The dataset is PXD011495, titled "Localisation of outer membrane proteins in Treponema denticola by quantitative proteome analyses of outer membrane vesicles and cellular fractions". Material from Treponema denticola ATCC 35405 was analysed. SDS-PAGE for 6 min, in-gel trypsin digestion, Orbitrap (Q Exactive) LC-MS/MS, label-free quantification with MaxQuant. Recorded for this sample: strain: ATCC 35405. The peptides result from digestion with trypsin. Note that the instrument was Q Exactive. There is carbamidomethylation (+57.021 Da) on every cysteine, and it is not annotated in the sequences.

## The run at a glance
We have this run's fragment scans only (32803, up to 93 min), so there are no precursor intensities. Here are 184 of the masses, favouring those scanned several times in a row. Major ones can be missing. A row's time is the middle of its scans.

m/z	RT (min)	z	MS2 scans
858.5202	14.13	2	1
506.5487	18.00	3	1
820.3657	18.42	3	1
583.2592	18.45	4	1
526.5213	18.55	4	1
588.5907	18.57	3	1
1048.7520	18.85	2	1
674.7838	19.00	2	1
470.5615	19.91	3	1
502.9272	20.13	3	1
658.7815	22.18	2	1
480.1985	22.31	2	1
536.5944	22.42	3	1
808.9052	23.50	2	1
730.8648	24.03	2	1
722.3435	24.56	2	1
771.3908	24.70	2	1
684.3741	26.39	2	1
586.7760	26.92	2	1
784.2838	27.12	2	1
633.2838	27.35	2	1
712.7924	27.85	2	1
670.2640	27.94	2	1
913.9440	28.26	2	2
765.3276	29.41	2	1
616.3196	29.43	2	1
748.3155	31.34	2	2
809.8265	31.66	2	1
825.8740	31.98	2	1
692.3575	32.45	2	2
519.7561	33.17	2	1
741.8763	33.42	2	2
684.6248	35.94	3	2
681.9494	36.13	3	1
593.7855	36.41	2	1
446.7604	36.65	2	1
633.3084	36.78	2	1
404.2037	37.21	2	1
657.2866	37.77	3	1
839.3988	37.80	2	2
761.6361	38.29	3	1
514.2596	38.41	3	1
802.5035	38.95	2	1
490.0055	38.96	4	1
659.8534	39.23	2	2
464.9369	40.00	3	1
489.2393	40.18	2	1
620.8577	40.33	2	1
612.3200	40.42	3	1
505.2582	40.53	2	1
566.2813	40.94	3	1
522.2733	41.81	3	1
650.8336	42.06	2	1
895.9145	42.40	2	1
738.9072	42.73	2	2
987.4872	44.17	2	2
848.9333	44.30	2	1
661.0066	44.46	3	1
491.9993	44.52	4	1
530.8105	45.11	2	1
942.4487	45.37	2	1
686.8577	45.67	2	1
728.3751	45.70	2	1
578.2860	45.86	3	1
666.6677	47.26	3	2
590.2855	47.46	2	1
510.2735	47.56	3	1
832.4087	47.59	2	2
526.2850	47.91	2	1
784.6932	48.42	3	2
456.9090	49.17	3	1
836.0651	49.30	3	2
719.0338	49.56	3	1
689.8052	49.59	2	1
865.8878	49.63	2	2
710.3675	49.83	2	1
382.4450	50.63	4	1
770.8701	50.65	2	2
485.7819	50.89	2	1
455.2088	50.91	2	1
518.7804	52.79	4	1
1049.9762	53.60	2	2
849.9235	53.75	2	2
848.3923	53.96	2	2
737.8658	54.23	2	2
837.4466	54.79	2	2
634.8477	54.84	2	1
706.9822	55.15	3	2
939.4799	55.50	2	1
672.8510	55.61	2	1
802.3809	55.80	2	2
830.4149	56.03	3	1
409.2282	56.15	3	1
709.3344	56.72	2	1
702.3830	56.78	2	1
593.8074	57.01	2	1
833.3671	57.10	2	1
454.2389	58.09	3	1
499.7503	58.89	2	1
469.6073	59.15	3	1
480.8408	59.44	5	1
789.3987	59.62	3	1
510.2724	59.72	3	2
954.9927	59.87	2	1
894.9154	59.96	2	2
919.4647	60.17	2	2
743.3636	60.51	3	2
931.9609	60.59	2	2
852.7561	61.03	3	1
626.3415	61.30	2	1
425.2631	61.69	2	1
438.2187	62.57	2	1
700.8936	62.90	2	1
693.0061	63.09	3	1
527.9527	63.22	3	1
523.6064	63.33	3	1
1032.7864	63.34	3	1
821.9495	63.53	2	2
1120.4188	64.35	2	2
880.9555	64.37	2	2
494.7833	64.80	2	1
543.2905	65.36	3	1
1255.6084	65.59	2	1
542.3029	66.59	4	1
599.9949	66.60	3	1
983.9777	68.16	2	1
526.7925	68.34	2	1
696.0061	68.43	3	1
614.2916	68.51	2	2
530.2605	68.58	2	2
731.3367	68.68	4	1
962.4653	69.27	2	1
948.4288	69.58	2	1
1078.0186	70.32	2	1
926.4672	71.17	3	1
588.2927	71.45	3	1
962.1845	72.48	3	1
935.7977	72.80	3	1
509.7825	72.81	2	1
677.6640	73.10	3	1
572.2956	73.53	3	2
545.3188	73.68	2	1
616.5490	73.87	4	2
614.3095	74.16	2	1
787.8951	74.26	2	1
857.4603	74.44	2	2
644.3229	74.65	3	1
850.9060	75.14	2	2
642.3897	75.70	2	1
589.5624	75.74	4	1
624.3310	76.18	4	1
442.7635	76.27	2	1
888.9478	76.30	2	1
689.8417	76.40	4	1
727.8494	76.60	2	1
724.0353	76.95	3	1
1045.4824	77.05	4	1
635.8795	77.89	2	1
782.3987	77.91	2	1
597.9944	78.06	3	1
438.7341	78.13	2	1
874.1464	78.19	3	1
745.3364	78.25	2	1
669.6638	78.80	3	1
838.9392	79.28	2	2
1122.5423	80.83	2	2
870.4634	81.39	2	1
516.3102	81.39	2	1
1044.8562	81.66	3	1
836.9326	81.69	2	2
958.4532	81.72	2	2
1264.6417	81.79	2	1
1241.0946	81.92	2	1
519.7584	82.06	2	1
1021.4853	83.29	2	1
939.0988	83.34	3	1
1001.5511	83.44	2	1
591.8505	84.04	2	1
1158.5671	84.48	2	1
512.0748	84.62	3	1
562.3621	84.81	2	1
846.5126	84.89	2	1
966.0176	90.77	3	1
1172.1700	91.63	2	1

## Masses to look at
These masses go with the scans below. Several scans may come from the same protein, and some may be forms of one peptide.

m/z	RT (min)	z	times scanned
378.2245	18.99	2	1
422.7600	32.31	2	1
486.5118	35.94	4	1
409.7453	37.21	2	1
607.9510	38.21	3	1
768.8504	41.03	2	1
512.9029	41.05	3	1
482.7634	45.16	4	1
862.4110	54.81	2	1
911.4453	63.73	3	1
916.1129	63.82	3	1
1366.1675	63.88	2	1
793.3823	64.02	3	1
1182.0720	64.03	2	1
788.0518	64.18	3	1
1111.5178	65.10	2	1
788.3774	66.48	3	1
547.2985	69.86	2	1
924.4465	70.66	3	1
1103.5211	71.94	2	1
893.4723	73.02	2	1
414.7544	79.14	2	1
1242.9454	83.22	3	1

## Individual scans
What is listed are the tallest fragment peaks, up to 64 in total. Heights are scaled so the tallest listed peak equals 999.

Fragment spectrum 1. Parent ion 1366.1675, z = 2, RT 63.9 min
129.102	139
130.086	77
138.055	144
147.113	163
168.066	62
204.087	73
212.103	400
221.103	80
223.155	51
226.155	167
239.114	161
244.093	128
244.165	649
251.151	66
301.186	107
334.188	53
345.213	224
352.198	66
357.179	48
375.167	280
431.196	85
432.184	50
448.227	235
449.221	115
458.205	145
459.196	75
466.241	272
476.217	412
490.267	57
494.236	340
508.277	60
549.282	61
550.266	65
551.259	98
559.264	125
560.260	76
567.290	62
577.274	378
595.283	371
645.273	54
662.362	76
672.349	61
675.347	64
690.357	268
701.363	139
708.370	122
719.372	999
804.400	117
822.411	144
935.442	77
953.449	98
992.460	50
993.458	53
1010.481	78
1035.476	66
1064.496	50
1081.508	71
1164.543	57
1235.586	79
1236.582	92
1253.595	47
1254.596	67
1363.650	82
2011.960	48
Possible sequences: {"ENLHTINMGATAIGTGINSDPNYTPK selected as M+2": "very strong, 99%"}
Interpreted peaks:
  147.11 y1
  244.17 y2
  345.21 y3
  508.28 y4
  719.37 y6
  1035.48 y9
  1363.65 y13
  244.09 b2
  357.18 b3
  494.24 b4
  595.28 b5
  708.37 b6
  822.41 b7
  953.45 b8
  1010.48 b9
  1081.51 b10
  1253.60 b12
  129.10 y1-H2O
  130.09 y1-NH3
  226.16 y2-H2O
  490.27 y4-H2O
  701.36 y6-H2O
  577.27 b5-H2O
  690.36 b6-H2O
  804.40 b7-H2O
  935.44 b8-H2O
  992.46 b9-H2O
  1164.54 b11-H2O
  1235.59 b12-H2O
  466.24 a4
  567.29 a5
  212.10 internal PN
  221.10 internal HT-H2O
  223.16 internal LH-CO
  239.11 internal HT
  251.15 internal LH
  334.19 internal LHT-H2O
  352.20 internal LHT
  375.17 internal PNY
  476.22 internal PNYT
  993.46 b9-H2O iso1
  1236.58 b12-H2O iso1
  1254.60 b12 iso1

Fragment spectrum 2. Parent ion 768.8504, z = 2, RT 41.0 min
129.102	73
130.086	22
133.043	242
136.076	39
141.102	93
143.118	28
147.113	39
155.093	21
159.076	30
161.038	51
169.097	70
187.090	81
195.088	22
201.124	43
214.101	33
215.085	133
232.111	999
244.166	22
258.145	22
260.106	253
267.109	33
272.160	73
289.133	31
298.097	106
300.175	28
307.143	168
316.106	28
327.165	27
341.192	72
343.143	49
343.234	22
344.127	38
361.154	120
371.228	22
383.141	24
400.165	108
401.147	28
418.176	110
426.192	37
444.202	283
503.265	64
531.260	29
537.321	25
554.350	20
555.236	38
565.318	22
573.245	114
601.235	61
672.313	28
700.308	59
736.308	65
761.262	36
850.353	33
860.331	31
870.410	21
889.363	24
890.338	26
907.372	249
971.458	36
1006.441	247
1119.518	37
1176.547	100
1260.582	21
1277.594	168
Possible sequences: {"CVTGIVGNYEHCK": "very strong, 99%"}
Interpreted peaks:
  147.11 y1
  307.14 y2
  444.20 y3
  573.25 y4
  736.31 y5
  850.35 y6
  907.37 y7
  1006.44 y8
  1119.52 y9
  1176.55 y10
  1277.59 y11
  260.11 b2
  361.15 b3
  418.18 b4
  531.26 b5
  129.10 y1-H2O
  130.09 y1-NH3
  289.13 y2-H2O
  426.19 y3-H2O
  555.24 y4-H2O
  889.36 y7-H2O
  890.34 y7-NH3
  343.14 b3-H2O
  400.17 b4-H2O
  133.04 a1
  232.11 a2
  503.27 a5
  159.08 internal TG
  201.12 internal VT
  258.15 internal VTG
  267.11 internal EH
  272.16 internal TGI
  298.10 internal HC
  371.23 internal VTGI
  136.08 imm Y

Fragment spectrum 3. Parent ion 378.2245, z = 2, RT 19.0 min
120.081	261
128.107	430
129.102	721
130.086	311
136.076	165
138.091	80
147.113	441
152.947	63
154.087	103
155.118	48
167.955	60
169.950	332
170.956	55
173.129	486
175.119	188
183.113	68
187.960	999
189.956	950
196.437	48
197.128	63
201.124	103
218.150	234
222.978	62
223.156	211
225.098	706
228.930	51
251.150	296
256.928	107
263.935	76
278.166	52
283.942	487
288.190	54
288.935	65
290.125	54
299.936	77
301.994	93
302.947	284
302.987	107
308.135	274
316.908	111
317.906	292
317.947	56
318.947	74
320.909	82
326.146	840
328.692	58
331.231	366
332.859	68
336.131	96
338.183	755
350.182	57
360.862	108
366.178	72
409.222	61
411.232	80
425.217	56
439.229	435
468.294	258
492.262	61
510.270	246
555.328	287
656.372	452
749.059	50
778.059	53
Possible sequences: {"VTSHLAK": "very strong, 99%"}
Interpreted peaks:
  147.11 y1
  218.15 y2
  331.23 y3
  468.29 y4
  555.33 y5
  278.17 y5^2+
  656.37 y6
  328.69 y6^2+
  201.12 b2
  425.22 b4
  129.10 y1-H2O
  130.09 y1-NH3
  183.11 b2-H2O
  173.13 a2
  308.14 internal TSH-H2O
  326.15 internal TSH
  338.18 internal SHL
  409.22 internal SHLA
  439.23 internal TSHL

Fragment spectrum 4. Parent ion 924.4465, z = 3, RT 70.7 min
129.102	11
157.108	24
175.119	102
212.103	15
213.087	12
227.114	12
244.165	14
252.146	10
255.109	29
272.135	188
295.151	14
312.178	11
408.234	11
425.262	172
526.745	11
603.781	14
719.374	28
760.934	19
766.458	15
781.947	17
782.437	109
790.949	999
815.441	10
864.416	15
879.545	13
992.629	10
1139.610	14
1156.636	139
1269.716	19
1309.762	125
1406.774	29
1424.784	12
Possible sequences: {"(+42.01)-ENLHTINMGATAIGTGINSDPNYTPK": "very weak, 30%"}
Interpreted peaks:
  244.17 y2
  719.37 y6
  864.42 b7
  526.75 b9^2+
  129.10 y1-H2O
  603.78 b11-H2O^2+

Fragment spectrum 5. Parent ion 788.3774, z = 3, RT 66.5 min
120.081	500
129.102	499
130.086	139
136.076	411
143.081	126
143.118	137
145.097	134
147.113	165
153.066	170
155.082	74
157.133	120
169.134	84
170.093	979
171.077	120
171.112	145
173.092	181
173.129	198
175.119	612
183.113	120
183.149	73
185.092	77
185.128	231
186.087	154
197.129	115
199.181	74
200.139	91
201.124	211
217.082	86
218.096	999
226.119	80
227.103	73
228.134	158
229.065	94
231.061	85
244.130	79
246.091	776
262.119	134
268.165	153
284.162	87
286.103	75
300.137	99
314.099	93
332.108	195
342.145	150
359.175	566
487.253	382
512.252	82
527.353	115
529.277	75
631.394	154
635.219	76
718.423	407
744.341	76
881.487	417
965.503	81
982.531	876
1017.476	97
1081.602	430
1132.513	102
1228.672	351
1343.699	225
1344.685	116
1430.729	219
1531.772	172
Possible sequences: {"NMIAATN(+0.98)DTSDFVTYSSQLKR": "strong, 85%"}
Interpreted peaks:
  175.12 y1
  631.39 y5
  718.42 y6
  881.49 y7
  982.53 y8
  1081.60 y9
  1228.67 y10
  1343.70 y11
  1430.73 y12
  1531.77 y13
  246.09 b2
  359.18 b3
  200.14 y3-NH3^2+
  965.50 y8-NH3
  229.07 b2-NH3
  342.15 b3-NH3
  218.10 a2
  143.08 internal AA
  145.10 internal AT-CO
  155.08 internal AT-H2O
  157.13 internal IA-CO
  173.09 internal AT
  173.13 internal VT-CO
  183.11 internal VT-H2O
  185.13 internal IA
  201.12 internal VT
  217.08 internal TN(+0.98)
  226.12 internal AAT-H2O
  231.06 internal N(+0.98)D
  244.13 internal AAT
  314.10 internal TN(+0.98)D-H2O
  332.11 internal TN(+0.98)D
  120.08 imm F
  136.08 imm Y

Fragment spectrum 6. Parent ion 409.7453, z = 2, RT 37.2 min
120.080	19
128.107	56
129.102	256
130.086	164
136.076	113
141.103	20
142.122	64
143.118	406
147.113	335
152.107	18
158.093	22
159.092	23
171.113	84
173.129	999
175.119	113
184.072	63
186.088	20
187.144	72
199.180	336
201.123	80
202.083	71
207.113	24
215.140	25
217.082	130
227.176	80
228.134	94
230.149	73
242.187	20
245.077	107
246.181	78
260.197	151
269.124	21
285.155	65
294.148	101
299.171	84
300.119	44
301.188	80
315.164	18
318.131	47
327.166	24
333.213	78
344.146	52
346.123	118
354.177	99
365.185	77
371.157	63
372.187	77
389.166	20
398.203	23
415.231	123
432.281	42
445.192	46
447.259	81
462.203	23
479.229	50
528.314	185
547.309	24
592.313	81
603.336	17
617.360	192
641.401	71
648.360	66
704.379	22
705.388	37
Possible sequences: {"LLINAM(+15.99)K": "very strong, 99%"}
Interpreted peaks:
  147.11 y1
  294.15 y2
  365.19 y3
  479.23 y4
  592.31 y5
  705.39 y6
  227.18 b2
  129.10 y1-H2O
  130.09 y1-NH3
  230.15 y2-CH4SO
  301.19 y3-CH4SO
  415.23 y4-CH4SO
  462.20 y4-NH3
  528.31 y5-CH4SO
  641.40 y6-CH4SO
  199.18 a2
  299.17 internal INA

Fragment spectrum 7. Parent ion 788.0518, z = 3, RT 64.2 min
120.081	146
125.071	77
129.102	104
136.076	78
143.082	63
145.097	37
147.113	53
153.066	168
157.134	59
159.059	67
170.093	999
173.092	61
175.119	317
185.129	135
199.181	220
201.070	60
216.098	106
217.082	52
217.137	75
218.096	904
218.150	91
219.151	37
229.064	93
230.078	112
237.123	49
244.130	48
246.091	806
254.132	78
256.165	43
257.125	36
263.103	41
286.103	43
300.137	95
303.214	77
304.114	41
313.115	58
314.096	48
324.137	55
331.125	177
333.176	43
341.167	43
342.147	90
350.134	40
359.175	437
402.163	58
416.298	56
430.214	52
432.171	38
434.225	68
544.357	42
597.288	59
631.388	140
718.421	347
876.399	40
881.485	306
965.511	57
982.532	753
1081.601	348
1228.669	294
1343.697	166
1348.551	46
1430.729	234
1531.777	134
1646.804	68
Against scan 5, this peptide measures about 0.98 Da lighter. The peaks in common include scan 5's y6, y7, y8, y9, y10, y11, y12 and y13.
Possible sequences: {"NMIAATNDTSDFVTYSSQLKR": "very strong, 99%"}
Interpreted peaks:
  175.12 y1
  303.21 y2
  416.30 y3
  544.36 y4
  631.39 y5
  718.42 y6
  881.49 y7
  982.53 y8
  1081.60 y9
  1228.67 y10
  1343.70 y11
  1430.73 y12
  1531.78 y13
  1646.80 y14
  246.09 b2
  359.18 b3
  430.21 b4
  965.51 y8-NH3
  229.06 b2-NH3
  341.17 b3-H2O
  342.15 b3-NH3
  218.10 a2
  143.08 internal AA
  145.10 internal AT-CO
  157.13 internal IA-CO
  173.09 internal AT
  185.13 internal IA
  216.10 internal TN
  217.08 internal DT
  230.08 internal ND
  244.13 internal AAT
  256.17 internal IAA
  263.10 internal DF
  286.10 internal DTS-H2O
  304.11 internal DTS
  313.12 internal TND-H2O
  331.13 internal TND
  350.13 internal SDF
  402.16 internal ATND
  432.17 internal TNDT
  120.08 imm F
  136.08 imm Y

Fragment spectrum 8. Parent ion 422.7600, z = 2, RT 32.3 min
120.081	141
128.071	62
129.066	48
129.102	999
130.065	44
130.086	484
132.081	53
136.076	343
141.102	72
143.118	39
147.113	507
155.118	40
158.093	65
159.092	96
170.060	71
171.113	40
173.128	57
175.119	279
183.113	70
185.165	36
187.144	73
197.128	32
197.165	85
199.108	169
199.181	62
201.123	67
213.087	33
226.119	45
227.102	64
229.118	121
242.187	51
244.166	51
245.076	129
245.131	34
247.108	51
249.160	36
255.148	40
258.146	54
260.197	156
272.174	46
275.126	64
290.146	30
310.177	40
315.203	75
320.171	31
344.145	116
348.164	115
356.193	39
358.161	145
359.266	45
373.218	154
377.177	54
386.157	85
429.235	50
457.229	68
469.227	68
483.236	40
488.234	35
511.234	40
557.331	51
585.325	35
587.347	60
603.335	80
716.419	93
Possible sequences: {"KLDEVLK": "strong, 95%"}
Interpreted peaks:
  147.11 y1
  260.20 y2
  359.27 y3
  603.34 y5
  716.42 y6
  242.19 b2
  585.33 b5
  129.10 y1-H2O
  130.09 y1-NH3
  469.23 b4-NH3
  557.33 a5
  344.15 internal DEV
  358.16 internal LDE
  457.23 internal LDEV

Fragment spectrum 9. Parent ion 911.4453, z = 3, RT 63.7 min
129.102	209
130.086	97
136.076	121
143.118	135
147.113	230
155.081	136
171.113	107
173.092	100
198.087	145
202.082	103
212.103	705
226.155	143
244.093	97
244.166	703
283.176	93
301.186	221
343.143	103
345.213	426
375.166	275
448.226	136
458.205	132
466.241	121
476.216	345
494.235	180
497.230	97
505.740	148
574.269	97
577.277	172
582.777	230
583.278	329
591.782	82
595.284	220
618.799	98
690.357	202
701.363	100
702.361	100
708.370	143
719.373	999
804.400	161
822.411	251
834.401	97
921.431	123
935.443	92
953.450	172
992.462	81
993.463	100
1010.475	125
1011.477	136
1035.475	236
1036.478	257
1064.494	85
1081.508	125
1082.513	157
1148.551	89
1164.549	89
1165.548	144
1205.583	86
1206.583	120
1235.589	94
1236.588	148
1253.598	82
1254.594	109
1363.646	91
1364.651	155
Possible sequences: {"ENLHTINMGATAIGTGINSDPNYTPK selected as M+3": "very strong, 99%"}
Interpreted peaks:
  147.11 y1
  244.17 y2
  345.21 y3
  719.37 y6
  834.40 y7
  921.43 y8
  1035.48 y9
  1148.55 y10
  1205.58 y11
  1363.65 y13
  1011.48 y20^2+
  244.09 b2
  494.24 b4
  595.28 b5
  708.37 b6
  822.41 b7
  953.45 b8
  1010.48 b9
  505.74 b9^2+
  1081.51 b10
  591.78 b11^2+
  1253.60 b12
  129.10 y1-H2O
  130.09 y1-NH3
  226.16 y2-H2O
  701.36 y6-H2O
  577.28 b5-H2O
  690.36 b6-H2O
  804.40 b7-H2O
  935.44 b8-H2O
  992.46 b9-H2O
  497.23 b9-NH3^2+
  1164.55 b11-H2O
  582.78 b11-H2O^2+
  1235.59 b12-H2O
  466.24 a4
  143.12 internal IG-CO
  155.08 internal AT-H2O
  171.11 internal IG
  173.09 internal AT
  202.08 internal NS
  212.10 internal PN
  375.17 internal PNY
  476.22 internal PNYT
  136.08 imm Y
  583.28 b11-H2O^2+ iso1
  702.36 y6-H2O iso1
  993.46 b9-H2O iso1
  1036.48 y9 iso1
  1082.51 b10 iso1
  1165.55 b11-H2O iso1
  1206.58 y11 iso1
  1236.59 b12-H2O iso1
  1254.59 b12 iso1
  1364.65 y13 iso1

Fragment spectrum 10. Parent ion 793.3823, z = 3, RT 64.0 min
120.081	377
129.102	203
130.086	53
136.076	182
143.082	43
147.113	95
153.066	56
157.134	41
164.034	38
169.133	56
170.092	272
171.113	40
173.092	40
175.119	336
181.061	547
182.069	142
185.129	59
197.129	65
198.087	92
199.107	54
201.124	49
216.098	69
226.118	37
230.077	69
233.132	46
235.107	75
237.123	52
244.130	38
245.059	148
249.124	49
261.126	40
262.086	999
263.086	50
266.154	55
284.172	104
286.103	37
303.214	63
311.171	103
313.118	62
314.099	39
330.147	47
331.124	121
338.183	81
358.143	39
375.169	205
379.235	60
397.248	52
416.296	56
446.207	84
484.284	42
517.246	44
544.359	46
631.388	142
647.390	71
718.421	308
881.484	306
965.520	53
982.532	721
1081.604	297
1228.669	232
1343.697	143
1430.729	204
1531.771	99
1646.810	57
Against scan 7, this peptide measures about 15.99 Da heavier. Recurring here: that scan's y7, y8, y9, y10, y11, y12, y13 and y14. Moved by the same mass: scan 7's b2 to 262.09, b3 to 375.17, b4 to 446.21.
Possible sequences: {"NM(+15.99)IAATNDTSDFVTYSSQLKR": "very strong, 99%"}
Interpreted peaks:
  175.12 y1
  303.21 y2
  416.30 y3
  544.36 y4
  631.39 y5
  718.42 y6
  881.48 y7
  982.53 y8
  1081.60 y9
  1228.67 y10
  1343.70 y11
  1430.73 y12
  1531.77 y13
  1646.81 y14
  262.09 b2
  375.17 b3
  446.21 b4
  517.25 b5
  198.09 b2-CH4SO
  245.06 b2-NH3
  311.17 b3-CH4SO
  358.14 b3-NH3
  143.08 internal AA
  157.13 internal IA-CO
  173.09 internal AT
  185.13 internal IA
  201.12 internal VT
  216.10 internal TN
  226.12 internal AAT-H2O
  230.08 internal ND
  233.13 internal M(+15.99)I-CO
  244.13 internal AAT
  261.13 internal M(+15.99)I
  331.12 internal TND
  120.08 imm F
  136.08 imm Y

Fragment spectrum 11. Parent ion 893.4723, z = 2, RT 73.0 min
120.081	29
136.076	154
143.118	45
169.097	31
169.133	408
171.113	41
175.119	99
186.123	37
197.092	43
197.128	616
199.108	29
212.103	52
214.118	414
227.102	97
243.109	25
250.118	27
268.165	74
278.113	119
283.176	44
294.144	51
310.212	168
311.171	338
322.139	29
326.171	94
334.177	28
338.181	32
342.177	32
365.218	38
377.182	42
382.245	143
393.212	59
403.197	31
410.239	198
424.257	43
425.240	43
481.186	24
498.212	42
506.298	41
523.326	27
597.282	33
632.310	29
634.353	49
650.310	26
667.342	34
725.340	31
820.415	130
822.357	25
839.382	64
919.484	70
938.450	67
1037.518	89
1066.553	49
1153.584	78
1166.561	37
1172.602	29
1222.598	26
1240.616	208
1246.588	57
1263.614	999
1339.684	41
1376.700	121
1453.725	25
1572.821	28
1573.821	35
Possible sequences: {"VNPVIPEVVNQVCYR": "very strong, 99%"}
Interpreted peaks:
  175.12 y1
  338.18 y2
  498.21 y3
  597.28 y4
  725.34 y5
  839.38 y6
  938.45 y7
  1037.52 y8
  1166.56 y9
  1263.61 y10
  632.31 y10^2+
  1376.70 y11
  1572.82 y13
  214.12 b2
  311.17 b3
  410.24 b4
  523.33 b5
  481.19 y3-NH3
  822.36 y6-NH3
  1246.59 y10-NH3
  197.09 b2-NH3
  294.14 b3-NH3
  393.21 b4-NH3
  506.30 b5-NH3
  186.12 a2
  283.18 a3
  382.25 a4
  169.13 internal PV-CO
  197.13 internal PV
  199.11 internal PE-CO
  212.10 internal NP
  227.10 internal PE
  243.11 internal NQ
  310.21 internal PVI
  326.17 internal PEV
  342.18 internal VNQ
  424.26 internal NPVI
  425.24 internal PEVV
  667.34 internal PEVVNQ
  136.08 imm Y
  1573.82 y13 iso1

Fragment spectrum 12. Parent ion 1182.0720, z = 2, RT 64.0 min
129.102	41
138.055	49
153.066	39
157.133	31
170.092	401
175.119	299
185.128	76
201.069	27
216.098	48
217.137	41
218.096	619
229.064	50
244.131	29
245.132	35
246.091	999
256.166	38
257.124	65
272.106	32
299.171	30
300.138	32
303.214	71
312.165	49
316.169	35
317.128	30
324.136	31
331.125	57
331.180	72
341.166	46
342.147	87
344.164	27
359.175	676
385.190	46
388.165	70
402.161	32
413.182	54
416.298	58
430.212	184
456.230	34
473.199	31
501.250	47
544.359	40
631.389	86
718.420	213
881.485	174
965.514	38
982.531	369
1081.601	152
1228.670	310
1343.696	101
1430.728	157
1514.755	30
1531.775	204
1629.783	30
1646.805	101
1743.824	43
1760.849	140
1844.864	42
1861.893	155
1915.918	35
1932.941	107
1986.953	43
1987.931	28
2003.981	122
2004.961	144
Possible sequences: {"NMIAATNDTSDFVTYSSQLKR selected as M+1": "very strong, 99%"}
Interpreted peaks:
  175.12 y1
  303.21 y2
  416.30 y3
  544.36 y4
  631.39 y5
  718.42 y6
  881.49 y7
  982.53 y8
  1081.60 y9
  1228.67 y10
  1343.70 y11
  1430.73 y12
  1531.78 y13
  1646.81 y14
  1760.85 y15
  1861.89 y16
  1932.94 y17
  2003.98 y18
  246.09 b2
  359.18 b3
  430.21 b4
  501.25 b5
  965.51 y8-NH3
  1514.76 y13-NH3
  1629.78 y14-NH3
  1743.82 y15-NH3
  1844.86 y16-NH3
  1915.92 y17-NH3
  1986.95 y18-NH3
  229.06 b2-NH3
  341.17 b3-H2O
  342.15 b3-NH3
  413.18 b4-NH3
  218.10 a2
  331.18 a3
  157.13 internal IA-CO
  185.13 internal IA
  216.10 internal TN
  217.14 internal MI-CO
  244.13 internal AAT
  245.13 internal MI
  256.17 internal IAA
  316.17 internal MIA
  331.13 internal TND
  402.16 internal ATND

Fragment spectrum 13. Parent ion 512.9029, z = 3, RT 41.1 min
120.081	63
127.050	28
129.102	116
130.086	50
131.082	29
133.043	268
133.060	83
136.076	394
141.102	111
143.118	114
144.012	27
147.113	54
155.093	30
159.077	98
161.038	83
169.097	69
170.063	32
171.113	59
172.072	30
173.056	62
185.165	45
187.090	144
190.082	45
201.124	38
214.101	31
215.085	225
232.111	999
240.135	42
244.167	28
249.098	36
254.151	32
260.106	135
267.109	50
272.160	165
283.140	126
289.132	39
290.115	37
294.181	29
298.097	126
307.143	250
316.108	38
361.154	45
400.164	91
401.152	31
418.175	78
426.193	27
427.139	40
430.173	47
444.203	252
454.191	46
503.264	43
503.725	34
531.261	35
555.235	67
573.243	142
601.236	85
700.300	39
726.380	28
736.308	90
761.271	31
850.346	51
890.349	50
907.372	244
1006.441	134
Same neutral mass as scan 2, in a different charge state and at about the same time. Shared peaks include scan 2's y1, y2, y3, y4, y5, y6, y7 and y8.
Possible sequences: {"CVTGIVGNYEHCK": "very strong, 99%"}
Interpreted peaks:
  147.11 y1
  307.14 y2
  444.20 y3
  573.24 y4
  736.31 y5
  850.35 y6
  907.37 y7
  454.19 y7^2+
  1006.44 y8
  503.73 y8^2+
  260.11 b2
  361.15 b3
  418.18 b4
  531.26 b5
  129.10 y1-H2O
  130.09 y1-NH3
  289.13 y2-H2O
  290.12 y2-NH3
  426.19 y3-H2O
  555.24 y4-H2O
  890.35 y7-NH3
  400.16 b4-H2O
  133.04 a1
  232.11 a2
  503.26 a5
  131.08 internal TG-CO
  143.12 internal GI-CO
  159.08 internal TG
  171.11 internal GI
  172.07 internal GN
  201.12 internal VT
  249.10 internal EH-H2O
  254.15 internal TGI-H2O
  267.11 internal EH
  272.16 internal TGI
  298.10 internal HC
  427.14 internal EHC
  430.17 internal YEH
  136.08 imm Y

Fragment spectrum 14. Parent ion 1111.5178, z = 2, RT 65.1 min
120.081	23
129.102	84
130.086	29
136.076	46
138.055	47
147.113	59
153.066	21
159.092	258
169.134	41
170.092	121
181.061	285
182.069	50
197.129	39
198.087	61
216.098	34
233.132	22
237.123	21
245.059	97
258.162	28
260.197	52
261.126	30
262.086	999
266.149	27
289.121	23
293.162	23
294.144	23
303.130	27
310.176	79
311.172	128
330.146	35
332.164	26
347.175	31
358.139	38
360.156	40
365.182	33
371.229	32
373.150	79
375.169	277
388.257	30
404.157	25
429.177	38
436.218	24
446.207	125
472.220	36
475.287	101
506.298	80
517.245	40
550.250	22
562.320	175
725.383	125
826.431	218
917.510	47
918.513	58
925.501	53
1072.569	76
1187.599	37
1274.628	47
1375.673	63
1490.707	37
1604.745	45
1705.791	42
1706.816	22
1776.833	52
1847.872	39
Against scan 10, the neutral mass is about 156.10 Da lighter. The peaks in common include that scan's b2, b3, b4 and b5. Shifted by that mass: that scan's y2 to 147.11 (y1 here), y3 to 260.20 (y2 here), y4 to 388.26 (y3 here), y5 to 475.29 (y4 here), y6 to 562.32 (y5 here).
Possible sequences: {"NM(+15.99)IAATNDTSDFVTYSSQLK": "very strong, 99%"}
Interpreted peaks:
  147.11 y1
  260.20 y2
  388.26 y3
  475.29 y4
  562.32 y5
  725.38 y6
  826.43 y7
  925.50 y8
  1072.57 y9
  1187.60 y10
  1274.63 y11
  1375.67 y12
  1490.71 y13
  1604.75 y14
  1705.79 y15
  1776.83 y16
  1847.87 y17
  262.09 b2
  375.17 b3
  446.21 b4
  517.25 b5
  129.10 y1-H2O
  130.09 y1-NH3
  371.23 y3-NH3
  198.09 b2-CH4SO
  245.06 b2-NH3
  311.17 b3-CH4SO
  358.14 b3-NH3
  429.18 b4-NH3
  347.18 a3
  216.10 internal TN
  233.13 internal M(+15.99)I-CO
  261.13 internal M(+15.99)I
  303.13 internal SSQ
  332.16 internal M(+15.99)IA
  120.08 imm F
  136.08 imm Y

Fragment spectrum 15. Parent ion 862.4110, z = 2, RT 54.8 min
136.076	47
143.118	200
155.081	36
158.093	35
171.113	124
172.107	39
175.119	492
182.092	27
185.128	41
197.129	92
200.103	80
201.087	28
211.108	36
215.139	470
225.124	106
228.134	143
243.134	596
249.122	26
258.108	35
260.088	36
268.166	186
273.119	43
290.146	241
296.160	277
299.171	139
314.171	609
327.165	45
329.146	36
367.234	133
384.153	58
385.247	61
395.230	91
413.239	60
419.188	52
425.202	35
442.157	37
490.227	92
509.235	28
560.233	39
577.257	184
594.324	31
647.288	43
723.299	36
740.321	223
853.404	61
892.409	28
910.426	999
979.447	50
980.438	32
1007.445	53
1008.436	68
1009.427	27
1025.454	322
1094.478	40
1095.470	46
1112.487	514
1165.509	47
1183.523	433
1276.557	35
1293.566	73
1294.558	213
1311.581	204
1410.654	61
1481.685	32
Possible sequences: none found

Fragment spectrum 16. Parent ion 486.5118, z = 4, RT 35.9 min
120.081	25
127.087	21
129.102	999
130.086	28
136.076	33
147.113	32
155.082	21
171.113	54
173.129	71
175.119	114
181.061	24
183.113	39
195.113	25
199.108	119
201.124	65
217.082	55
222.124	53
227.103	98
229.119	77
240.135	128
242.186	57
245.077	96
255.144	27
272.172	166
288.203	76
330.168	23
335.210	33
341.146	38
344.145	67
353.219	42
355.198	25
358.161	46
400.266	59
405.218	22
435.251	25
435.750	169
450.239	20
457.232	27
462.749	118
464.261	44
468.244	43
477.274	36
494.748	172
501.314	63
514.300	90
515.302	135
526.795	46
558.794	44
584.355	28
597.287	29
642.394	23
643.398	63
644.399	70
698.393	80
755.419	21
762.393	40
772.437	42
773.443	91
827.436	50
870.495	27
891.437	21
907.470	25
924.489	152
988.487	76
Possible sequences: {"EKLDEVLKPENM(+15.99)TKPR": "very strong, 99%"}
Interpreted peaks:
  175.12 y1
  272.17 y2
  400.27 y3
  501.31 y4
  762.39 y6
  891.44 y7
  988.49 y8
  494.75 y8^2+
  330.17 y8^3+
  558.79 y9^2+
  255.14 y2-NH3
  584.36 y5-CH4SO
  698.39 y6-CH4SO
  827.44 y7-CH4SO
  924.49 y8-CH4SO
  462.75 y8-CH4SO^2+
  526.80 y9-CH4SO^2+
  240.14 b2-H2O
  353.22 b3-H2O
  468.24 b4-H2O
  597.29 b5-H2O
  341.15 internal PEN
  344.15 internal DEV
  355.20 internal KPE
  358.16 internal LDE
  457.23 internal LDEV

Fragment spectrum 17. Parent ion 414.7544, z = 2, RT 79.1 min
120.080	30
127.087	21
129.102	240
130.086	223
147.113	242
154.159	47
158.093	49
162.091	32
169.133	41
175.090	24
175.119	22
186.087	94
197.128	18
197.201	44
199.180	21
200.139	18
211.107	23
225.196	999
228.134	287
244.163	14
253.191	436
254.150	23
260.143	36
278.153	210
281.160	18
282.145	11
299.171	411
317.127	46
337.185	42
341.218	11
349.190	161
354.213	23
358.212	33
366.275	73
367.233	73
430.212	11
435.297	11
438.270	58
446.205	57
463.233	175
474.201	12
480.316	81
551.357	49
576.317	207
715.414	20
Possible sequences: no confident match

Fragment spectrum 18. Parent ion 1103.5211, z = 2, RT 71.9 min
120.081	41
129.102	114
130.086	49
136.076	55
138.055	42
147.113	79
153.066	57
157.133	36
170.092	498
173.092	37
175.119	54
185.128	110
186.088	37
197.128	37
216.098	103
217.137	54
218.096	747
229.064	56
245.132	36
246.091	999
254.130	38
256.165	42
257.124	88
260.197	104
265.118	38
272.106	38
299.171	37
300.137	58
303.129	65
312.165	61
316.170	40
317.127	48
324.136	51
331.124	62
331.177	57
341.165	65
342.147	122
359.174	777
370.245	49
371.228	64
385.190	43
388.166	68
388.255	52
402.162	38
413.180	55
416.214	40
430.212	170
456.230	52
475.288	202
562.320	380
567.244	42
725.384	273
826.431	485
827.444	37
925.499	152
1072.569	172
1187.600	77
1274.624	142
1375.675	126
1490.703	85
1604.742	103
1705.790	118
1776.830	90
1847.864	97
Compared with scan 14, the neutral mass is about 15.99 Da lighter. The peaks in common include scan 14's y10, y11, y12, y13, y14, y15, y16 and y17. Shifted by that mass: scan 14's b2 to 246.09, b3 to 359.17, b4 to 430.21.
Possible sequences: {"NMIAATNDTSDFVTYSSQLK": "very strong, 99%"}
Interpreted peaks:
  147.11 y1
  260.20 y2
  388.26 y3
  475.29 y4
  562.32 y5
  725.38 y6
  826.43 y7
  925.50 y8
  1072.57 y9
  1187.60 y10
  1274.62 y11
  1375.68 y12
  1490.70 y13
  1604.74 y14
  1705.79 y15
  1776.83 y16
  1847.86 y17
  246.09 b2
  359.17 b3
  430.21 b4
  129.10 y1-H2O
  130.09 y1-NH3
  370.25 y3-H2O
  371.23 y3-NH3
  229.06 b2-NH3
  341.17 b3-H2O
  342.15 b3-NH3
  218.10 a2
  331.18 a3
  157.13 internal IA-CO
  173.09 internal AT
  185.13 internal IA
  216.10 internal TN
  217.14 internal MI-CO
  245.13 internal MI
  256.17 internal IAA
  265.12 internal TY
  303.13 internal SSQ
  316.17 internal MIA
  331.12 internal TND
  402.16 internal ATND
  416.21 internal SSQL
  120.08 imm F
  136.08 imm Y

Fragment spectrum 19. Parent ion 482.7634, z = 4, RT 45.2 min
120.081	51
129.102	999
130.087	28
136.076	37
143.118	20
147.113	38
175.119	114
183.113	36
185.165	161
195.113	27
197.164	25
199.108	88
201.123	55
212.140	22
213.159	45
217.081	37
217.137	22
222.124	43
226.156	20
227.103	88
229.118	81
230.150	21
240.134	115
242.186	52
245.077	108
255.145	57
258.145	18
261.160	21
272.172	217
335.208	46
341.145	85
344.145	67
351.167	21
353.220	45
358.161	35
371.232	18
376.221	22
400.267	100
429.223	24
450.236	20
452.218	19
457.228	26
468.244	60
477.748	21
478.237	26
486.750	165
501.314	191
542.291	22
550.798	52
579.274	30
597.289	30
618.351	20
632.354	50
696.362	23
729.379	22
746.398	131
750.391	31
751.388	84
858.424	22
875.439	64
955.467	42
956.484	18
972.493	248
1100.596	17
Possible sequences: {"EKLDEVLKPENMTKPR selected as M+1": "very strong, 99%"}
Interpreted peaks:
  175.12 y1
  272.17 y2
  400.27 y3
  501.31 y4
  632.35 y5
  746.40 y6
  875.44 y7
  972.49 y8
  486.75 y8^2+
  1100.60 y9
  550.80 y9^2+
  258.15 b2
  371.23 b3
  255.15 y2-NH3
  429.22 y7-H2O^2+
  955.47 y8-NH3
  477.75 y8-H2O^2+
  478.24 y8-NH3^2+
  240.13 b2-H2O
  353.22 b3-H2O
  468.24 b4-H2O
  597.29 b5-H2O
  696.36 b6-H2O
  230.15 a2
  185.17 internal VL-CO
  199.11 internal PE-CO
  201.12 internal LD-CO
  213.16 internal VL
  217.08 internal DE-CO
  226.16 internal KP
  227.10 internal PE
  229.12 internal LD
  242.19 internal KL
  245.08 internal DE
  341.15 internal PEN
  344.15 internal DEV
  358.16 internal LDE
  457.23 internal LDEV

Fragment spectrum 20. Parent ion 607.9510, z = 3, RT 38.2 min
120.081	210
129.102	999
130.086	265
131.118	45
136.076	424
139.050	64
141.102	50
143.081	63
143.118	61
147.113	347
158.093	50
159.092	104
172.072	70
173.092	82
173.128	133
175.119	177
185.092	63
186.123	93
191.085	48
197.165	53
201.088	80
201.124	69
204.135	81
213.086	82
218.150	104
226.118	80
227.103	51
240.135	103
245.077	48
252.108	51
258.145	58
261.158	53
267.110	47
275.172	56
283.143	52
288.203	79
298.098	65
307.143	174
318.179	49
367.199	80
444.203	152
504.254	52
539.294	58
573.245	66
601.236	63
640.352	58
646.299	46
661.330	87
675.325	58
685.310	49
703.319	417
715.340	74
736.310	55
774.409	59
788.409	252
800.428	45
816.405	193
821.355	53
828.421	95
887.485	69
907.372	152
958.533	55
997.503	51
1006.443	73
Relative to scan 13, the neutral mass is about 285.14 Da heavier. Recurring here: that scan's y1, y2, y3, y4, y5, y7 and y8. Shifted by that mass: that scan's b3 to 646.30 (b5 here), b4 to 703.32 (b6 here), b5 to 816.41 (b7 here).
Possible sequences: {"ERCVTGIVGNYEHCK": "very strong, 99%"}
Interpreted peaks:
  147.11 y1
  307.14 y2
  444.20 y3
  573.25 y4
  736.31 y5
  907.37 y7
  1006.44 y8
  646.30 b5
  703.32 b6
  816.41 b7
  129.10 y1-H2O
  130.09 y1-NH3
  685.31 b6-H2O
  675.33 a6
  788.41 a7
  240.14 internal VTG-H2O
  258.15 internal VTG
  136.08 imm Y

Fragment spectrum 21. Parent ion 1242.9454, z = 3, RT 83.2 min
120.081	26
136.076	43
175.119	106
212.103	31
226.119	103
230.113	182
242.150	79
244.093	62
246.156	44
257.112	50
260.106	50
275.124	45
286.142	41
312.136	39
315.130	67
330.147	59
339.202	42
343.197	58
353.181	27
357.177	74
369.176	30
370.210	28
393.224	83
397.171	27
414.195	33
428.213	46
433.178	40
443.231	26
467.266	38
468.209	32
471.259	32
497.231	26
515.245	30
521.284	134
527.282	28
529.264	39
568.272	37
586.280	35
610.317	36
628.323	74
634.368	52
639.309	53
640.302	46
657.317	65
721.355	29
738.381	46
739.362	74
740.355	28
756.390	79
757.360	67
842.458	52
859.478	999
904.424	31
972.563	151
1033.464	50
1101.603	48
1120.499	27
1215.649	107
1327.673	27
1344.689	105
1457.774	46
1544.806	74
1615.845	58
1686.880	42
Possible sequences: {"TQLQDAVPMTLGQEFESYAASLENEIPQIQFAR selected as M+2": "very strong, 98%"}
Interpreted peaks:
  175.12 y1
  246.16 y2
  393.22 y3
  521.28 y4
  634.37 y5
  859.48 y7
  972.56 y8
  1101.60 y9
  1215.65 y10
  1344.69 y11
  1457.77 y12
  1544.81 y13
  1615.85 y14
  1686.88 y15
  230.11 b2
  343.20 b3
  471.26 b4
  586.28 b5
  657.32 b6
  756.39 b7
  842.46 y7-NH3
  1327.67 y11-NH3
  212.10 b2-H2O
  568.27 b5-H2O
  639.31 b6-H2O
  738.38 b7-H2O
  739.36 b7-NH3
  226.12 internal PQ
  242.15 internal QL
  244.09 internal QD
  286.14 internal DAV
  312.14 internal PMT-H2O
  315.13 internal QDA
  330.15 internal PMT
  339.20 internal IPQ
  357.18 internal LQD
  370.21 internal QLQ
  414.20 internal QDAV
  428.21 internal LQDA
  443.23 internal PMTL
  120.08 imm F
  136.08 imm Y

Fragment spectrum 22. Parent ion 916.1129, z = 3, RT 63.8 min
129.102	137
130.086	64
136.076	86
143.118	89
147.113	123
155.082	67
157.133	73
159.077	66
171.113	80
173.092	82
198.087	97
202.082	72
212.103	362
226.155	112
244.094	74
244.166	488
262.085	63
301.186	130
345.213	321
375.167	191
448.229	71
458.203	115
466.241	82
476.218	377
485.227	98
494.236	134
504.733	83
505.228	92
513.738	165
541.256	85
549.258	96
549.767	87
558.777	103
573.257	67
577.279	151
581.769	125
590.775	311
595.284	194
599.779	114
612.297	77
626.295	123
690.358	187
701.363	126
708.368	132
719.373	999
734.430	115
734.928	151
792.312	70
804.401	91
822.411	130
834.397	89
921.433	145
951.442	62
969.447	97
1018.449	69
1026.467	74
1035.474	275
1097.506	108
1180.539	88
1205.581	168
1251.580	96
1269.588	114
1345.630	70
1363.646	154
Possible sequences: {"ENLHTINM(+15.99)GATAIGTGINSDPNYTPK selected as M+1": "very strong, 99%"}
Interpreted peaks:
  147.11 y1
  244.17 y2
  345.21 y3
  719.37 y6
  834.40 y7
  921.43 y8
  1035.47 y9
  1205.58 y11
  1363.65 y13
  244.09 b2
  494.24 b4
  595.28 b5
  708.37 b6
  822.41 b7
  969.45 b8
  485.23 b8^2+
  1026.47 b9
  513.74 b9^2+
  1097.51 b10
  549.26 b10^2+
  599.78 b11^2+
  1269.59 b12
  1251.58 b24^2+
  129.10 y1-H2O
  130.09 y1-NH3
  226.16 y2-H2O
  701.36 y6-H2O
  1018.45 y9-NH3
  1345.63 y13-H2O
  577.28 b5-H2O
  690.36 b6-H2O
  804.40 b7-H2O
  951.44 b8-H2O
  504.73 b9-H2O^2+
  505.23 b9-NH3^2+
  1180.54 b11-H2O
  590.78 b11-H2O^2+
  626.30 b12-H2O^2+
  466.24 a4
  143.12 internal IG-CO
  155.08 internal AT-H2O
  159.08 internal GT
  171.11 internal IG
  173.09 internal AT
  202.08 internal NS
  212.10 internal PN
  262.09 internal NM(+15.99)
  375.17 internal INM(+15.99)
  476.22 internal TINM(+15.99)
  136.08 imm Y

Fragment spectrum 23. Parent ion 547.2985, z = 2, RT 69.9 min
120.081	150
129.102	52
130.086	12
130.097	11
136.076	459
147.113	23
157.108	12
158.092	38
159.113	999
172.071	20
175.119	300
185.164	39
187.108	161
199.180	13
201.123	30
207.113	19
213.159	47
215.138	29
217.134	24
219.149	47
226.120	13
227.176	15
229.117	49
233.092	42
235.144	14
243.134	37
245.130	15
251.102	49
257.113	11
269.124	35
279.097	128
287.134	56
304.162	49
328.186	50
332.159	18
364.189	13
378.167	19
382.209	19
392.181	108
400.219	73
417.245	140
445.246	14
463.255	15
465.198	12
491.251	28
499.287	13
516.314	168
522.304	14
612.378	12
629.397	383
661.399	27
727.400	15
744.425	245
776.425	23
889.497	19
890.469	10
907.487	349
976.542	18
Possible sequences: {"SVYDLVLER": "very strong, 99%"}
Interpreted peaks:
  175.12 y1
  304.16 y2
  417.25 y3
  516.31 y4
  629.40 y5
  744.43 y6
  907.49 y7
  187.11 b2
  465.20 b4
  157.11 y1-H2O
  158.09 y1-NH3
  287.13 y2-NH3
  400.22 y3-NH3
  499.29 y4-NH3
  727.40 y6-NH3
  890.47 y7-NH3
  445.25 y7-H2O^2+
  332.16 b3-H2O
  159.11 a2
  185.16 internal LV-CO
  201.12 internal DL-CO
  213.16 internal LV
  215.14 internal LE-CO
  229.12 internal DL
  243.13 internal LE
  251.10 internal YD-CO
  279.10 internal YD
  328.19 internal DLV
  378.17 internal VYD
  392.18 internal YDL
  491.25 internal VYDL
  136.08 imm Y

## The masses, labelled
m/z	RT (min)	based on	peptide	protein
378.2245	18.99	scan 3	VTSHLAK	Aspartate ammonia-lyase, putative (Q73L72)
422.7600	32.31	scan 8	KLDEVLK	Aspartate ammonia-lyase, putative (Q73L72)
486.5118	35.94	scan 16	EKLDEVLKPENM(+15.99)TKPR	Aspartate ammonia-lyase, putative (Q73L72)
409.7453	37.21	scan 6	LLINAM(+15.99)K	Aspartate ammonia-lyase, putative (Q73L72)
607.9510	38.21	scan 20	ERCVTGIVGNYEHCK	Aspartate ammonia-lyase, putative (Q73L72)
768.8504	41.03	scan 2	CVTGIVGNYEHCK	Aspartate ammonia-lyase, putative (Q73L72)
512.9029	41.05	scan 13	CVTGIVGNYEHCK	Aspartate ammonia-lyase, putative (Q73L72)
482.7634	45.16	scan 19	EKLDEVLKPENMTKPR selected as M+1	Aspartate ammonia-lyase, putative (Q73L72)
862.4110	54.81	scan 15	no label	-
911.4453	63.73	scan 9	ENLHTINMGATAIGTGINSDPNYTPK selected as M+3	Aspartate ammonia-lyase, putative (Q73L72)
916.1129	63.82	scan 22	ENLHTINM(+15.99)GATAIGTGINSDPNYTPK selected as M+1	Aspartate ammonia-lyase, putative (Q73L72)
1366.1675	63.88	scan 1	ENLHTINMGATAIGTGINSDPNYTPK selected as M+2	Aspartate ammonia-lyase, putative (Q73L72)
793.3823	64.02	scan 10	NM(+15.99)IAATNDTSDFVTYSSQLKR	Aspartate ammonia-lyase, putative (Q73L72)
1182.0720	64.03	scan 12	NMIAATNDTSDFVTYSSQLKR selected as M+1	Aspartate ammonia-lyase, putative (Q73L72)
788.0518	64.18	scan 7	NMIAATNDTSDFVTYSSQLKR	Aspartate ammonia-lyase, putative (Q73L72)
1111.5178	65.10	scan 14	NM(+15.99)IAATNDTSDFVTYSSQLK	Aspartate ammonia-lyase, putative (Q73L72)
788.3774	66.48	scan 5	NMIAATN(+0.98)DTSDFVTYSSQLKR	Aspartate ammonia-lyase, putative (Q73L72)
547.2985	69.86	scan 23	SVYDLVLER	Aspartate ammonia-lyase, putative (Q73L72)
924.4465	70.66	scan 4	(+42.01)-ENLHTINMGATAIGTGINSDPNYTPK (only a guess)	Aspartate ammonia-lyase, putative (Q73L72), if the peptide is right
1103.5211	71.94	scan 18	NMIAATNDTSDFVTYSSQLK	Aspartate ammonia-lyase, putative (Q73L72)
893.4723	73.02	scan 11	VNPVIPEVVNQVCYR	Aspartate ammonia-lyase, putative (Q73L72)
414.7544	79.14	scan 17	no label	-
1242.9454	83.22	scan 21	TQLQDAVPMTLGQEFESYAASLENEIPQIQFAR selected as M+2	Aspartate ammonia-lyase, putative (Q73L72)

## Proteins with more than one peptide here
- Scans 1, 2, 3, 5, 6, 7, 8, 9, 10, 11, 12, 13, 14, 16, 18, 19, 20, 21, 22 and 23: 12 peptides of Aspartate ammonia-lyase, putative (TDE_1993, Q73L72). These scans cover residues 185-250, 261-281, 323-337, 373-379, 383-397, 432-440 and 446-461 of its 463 residues. Scan 4 may belong here too.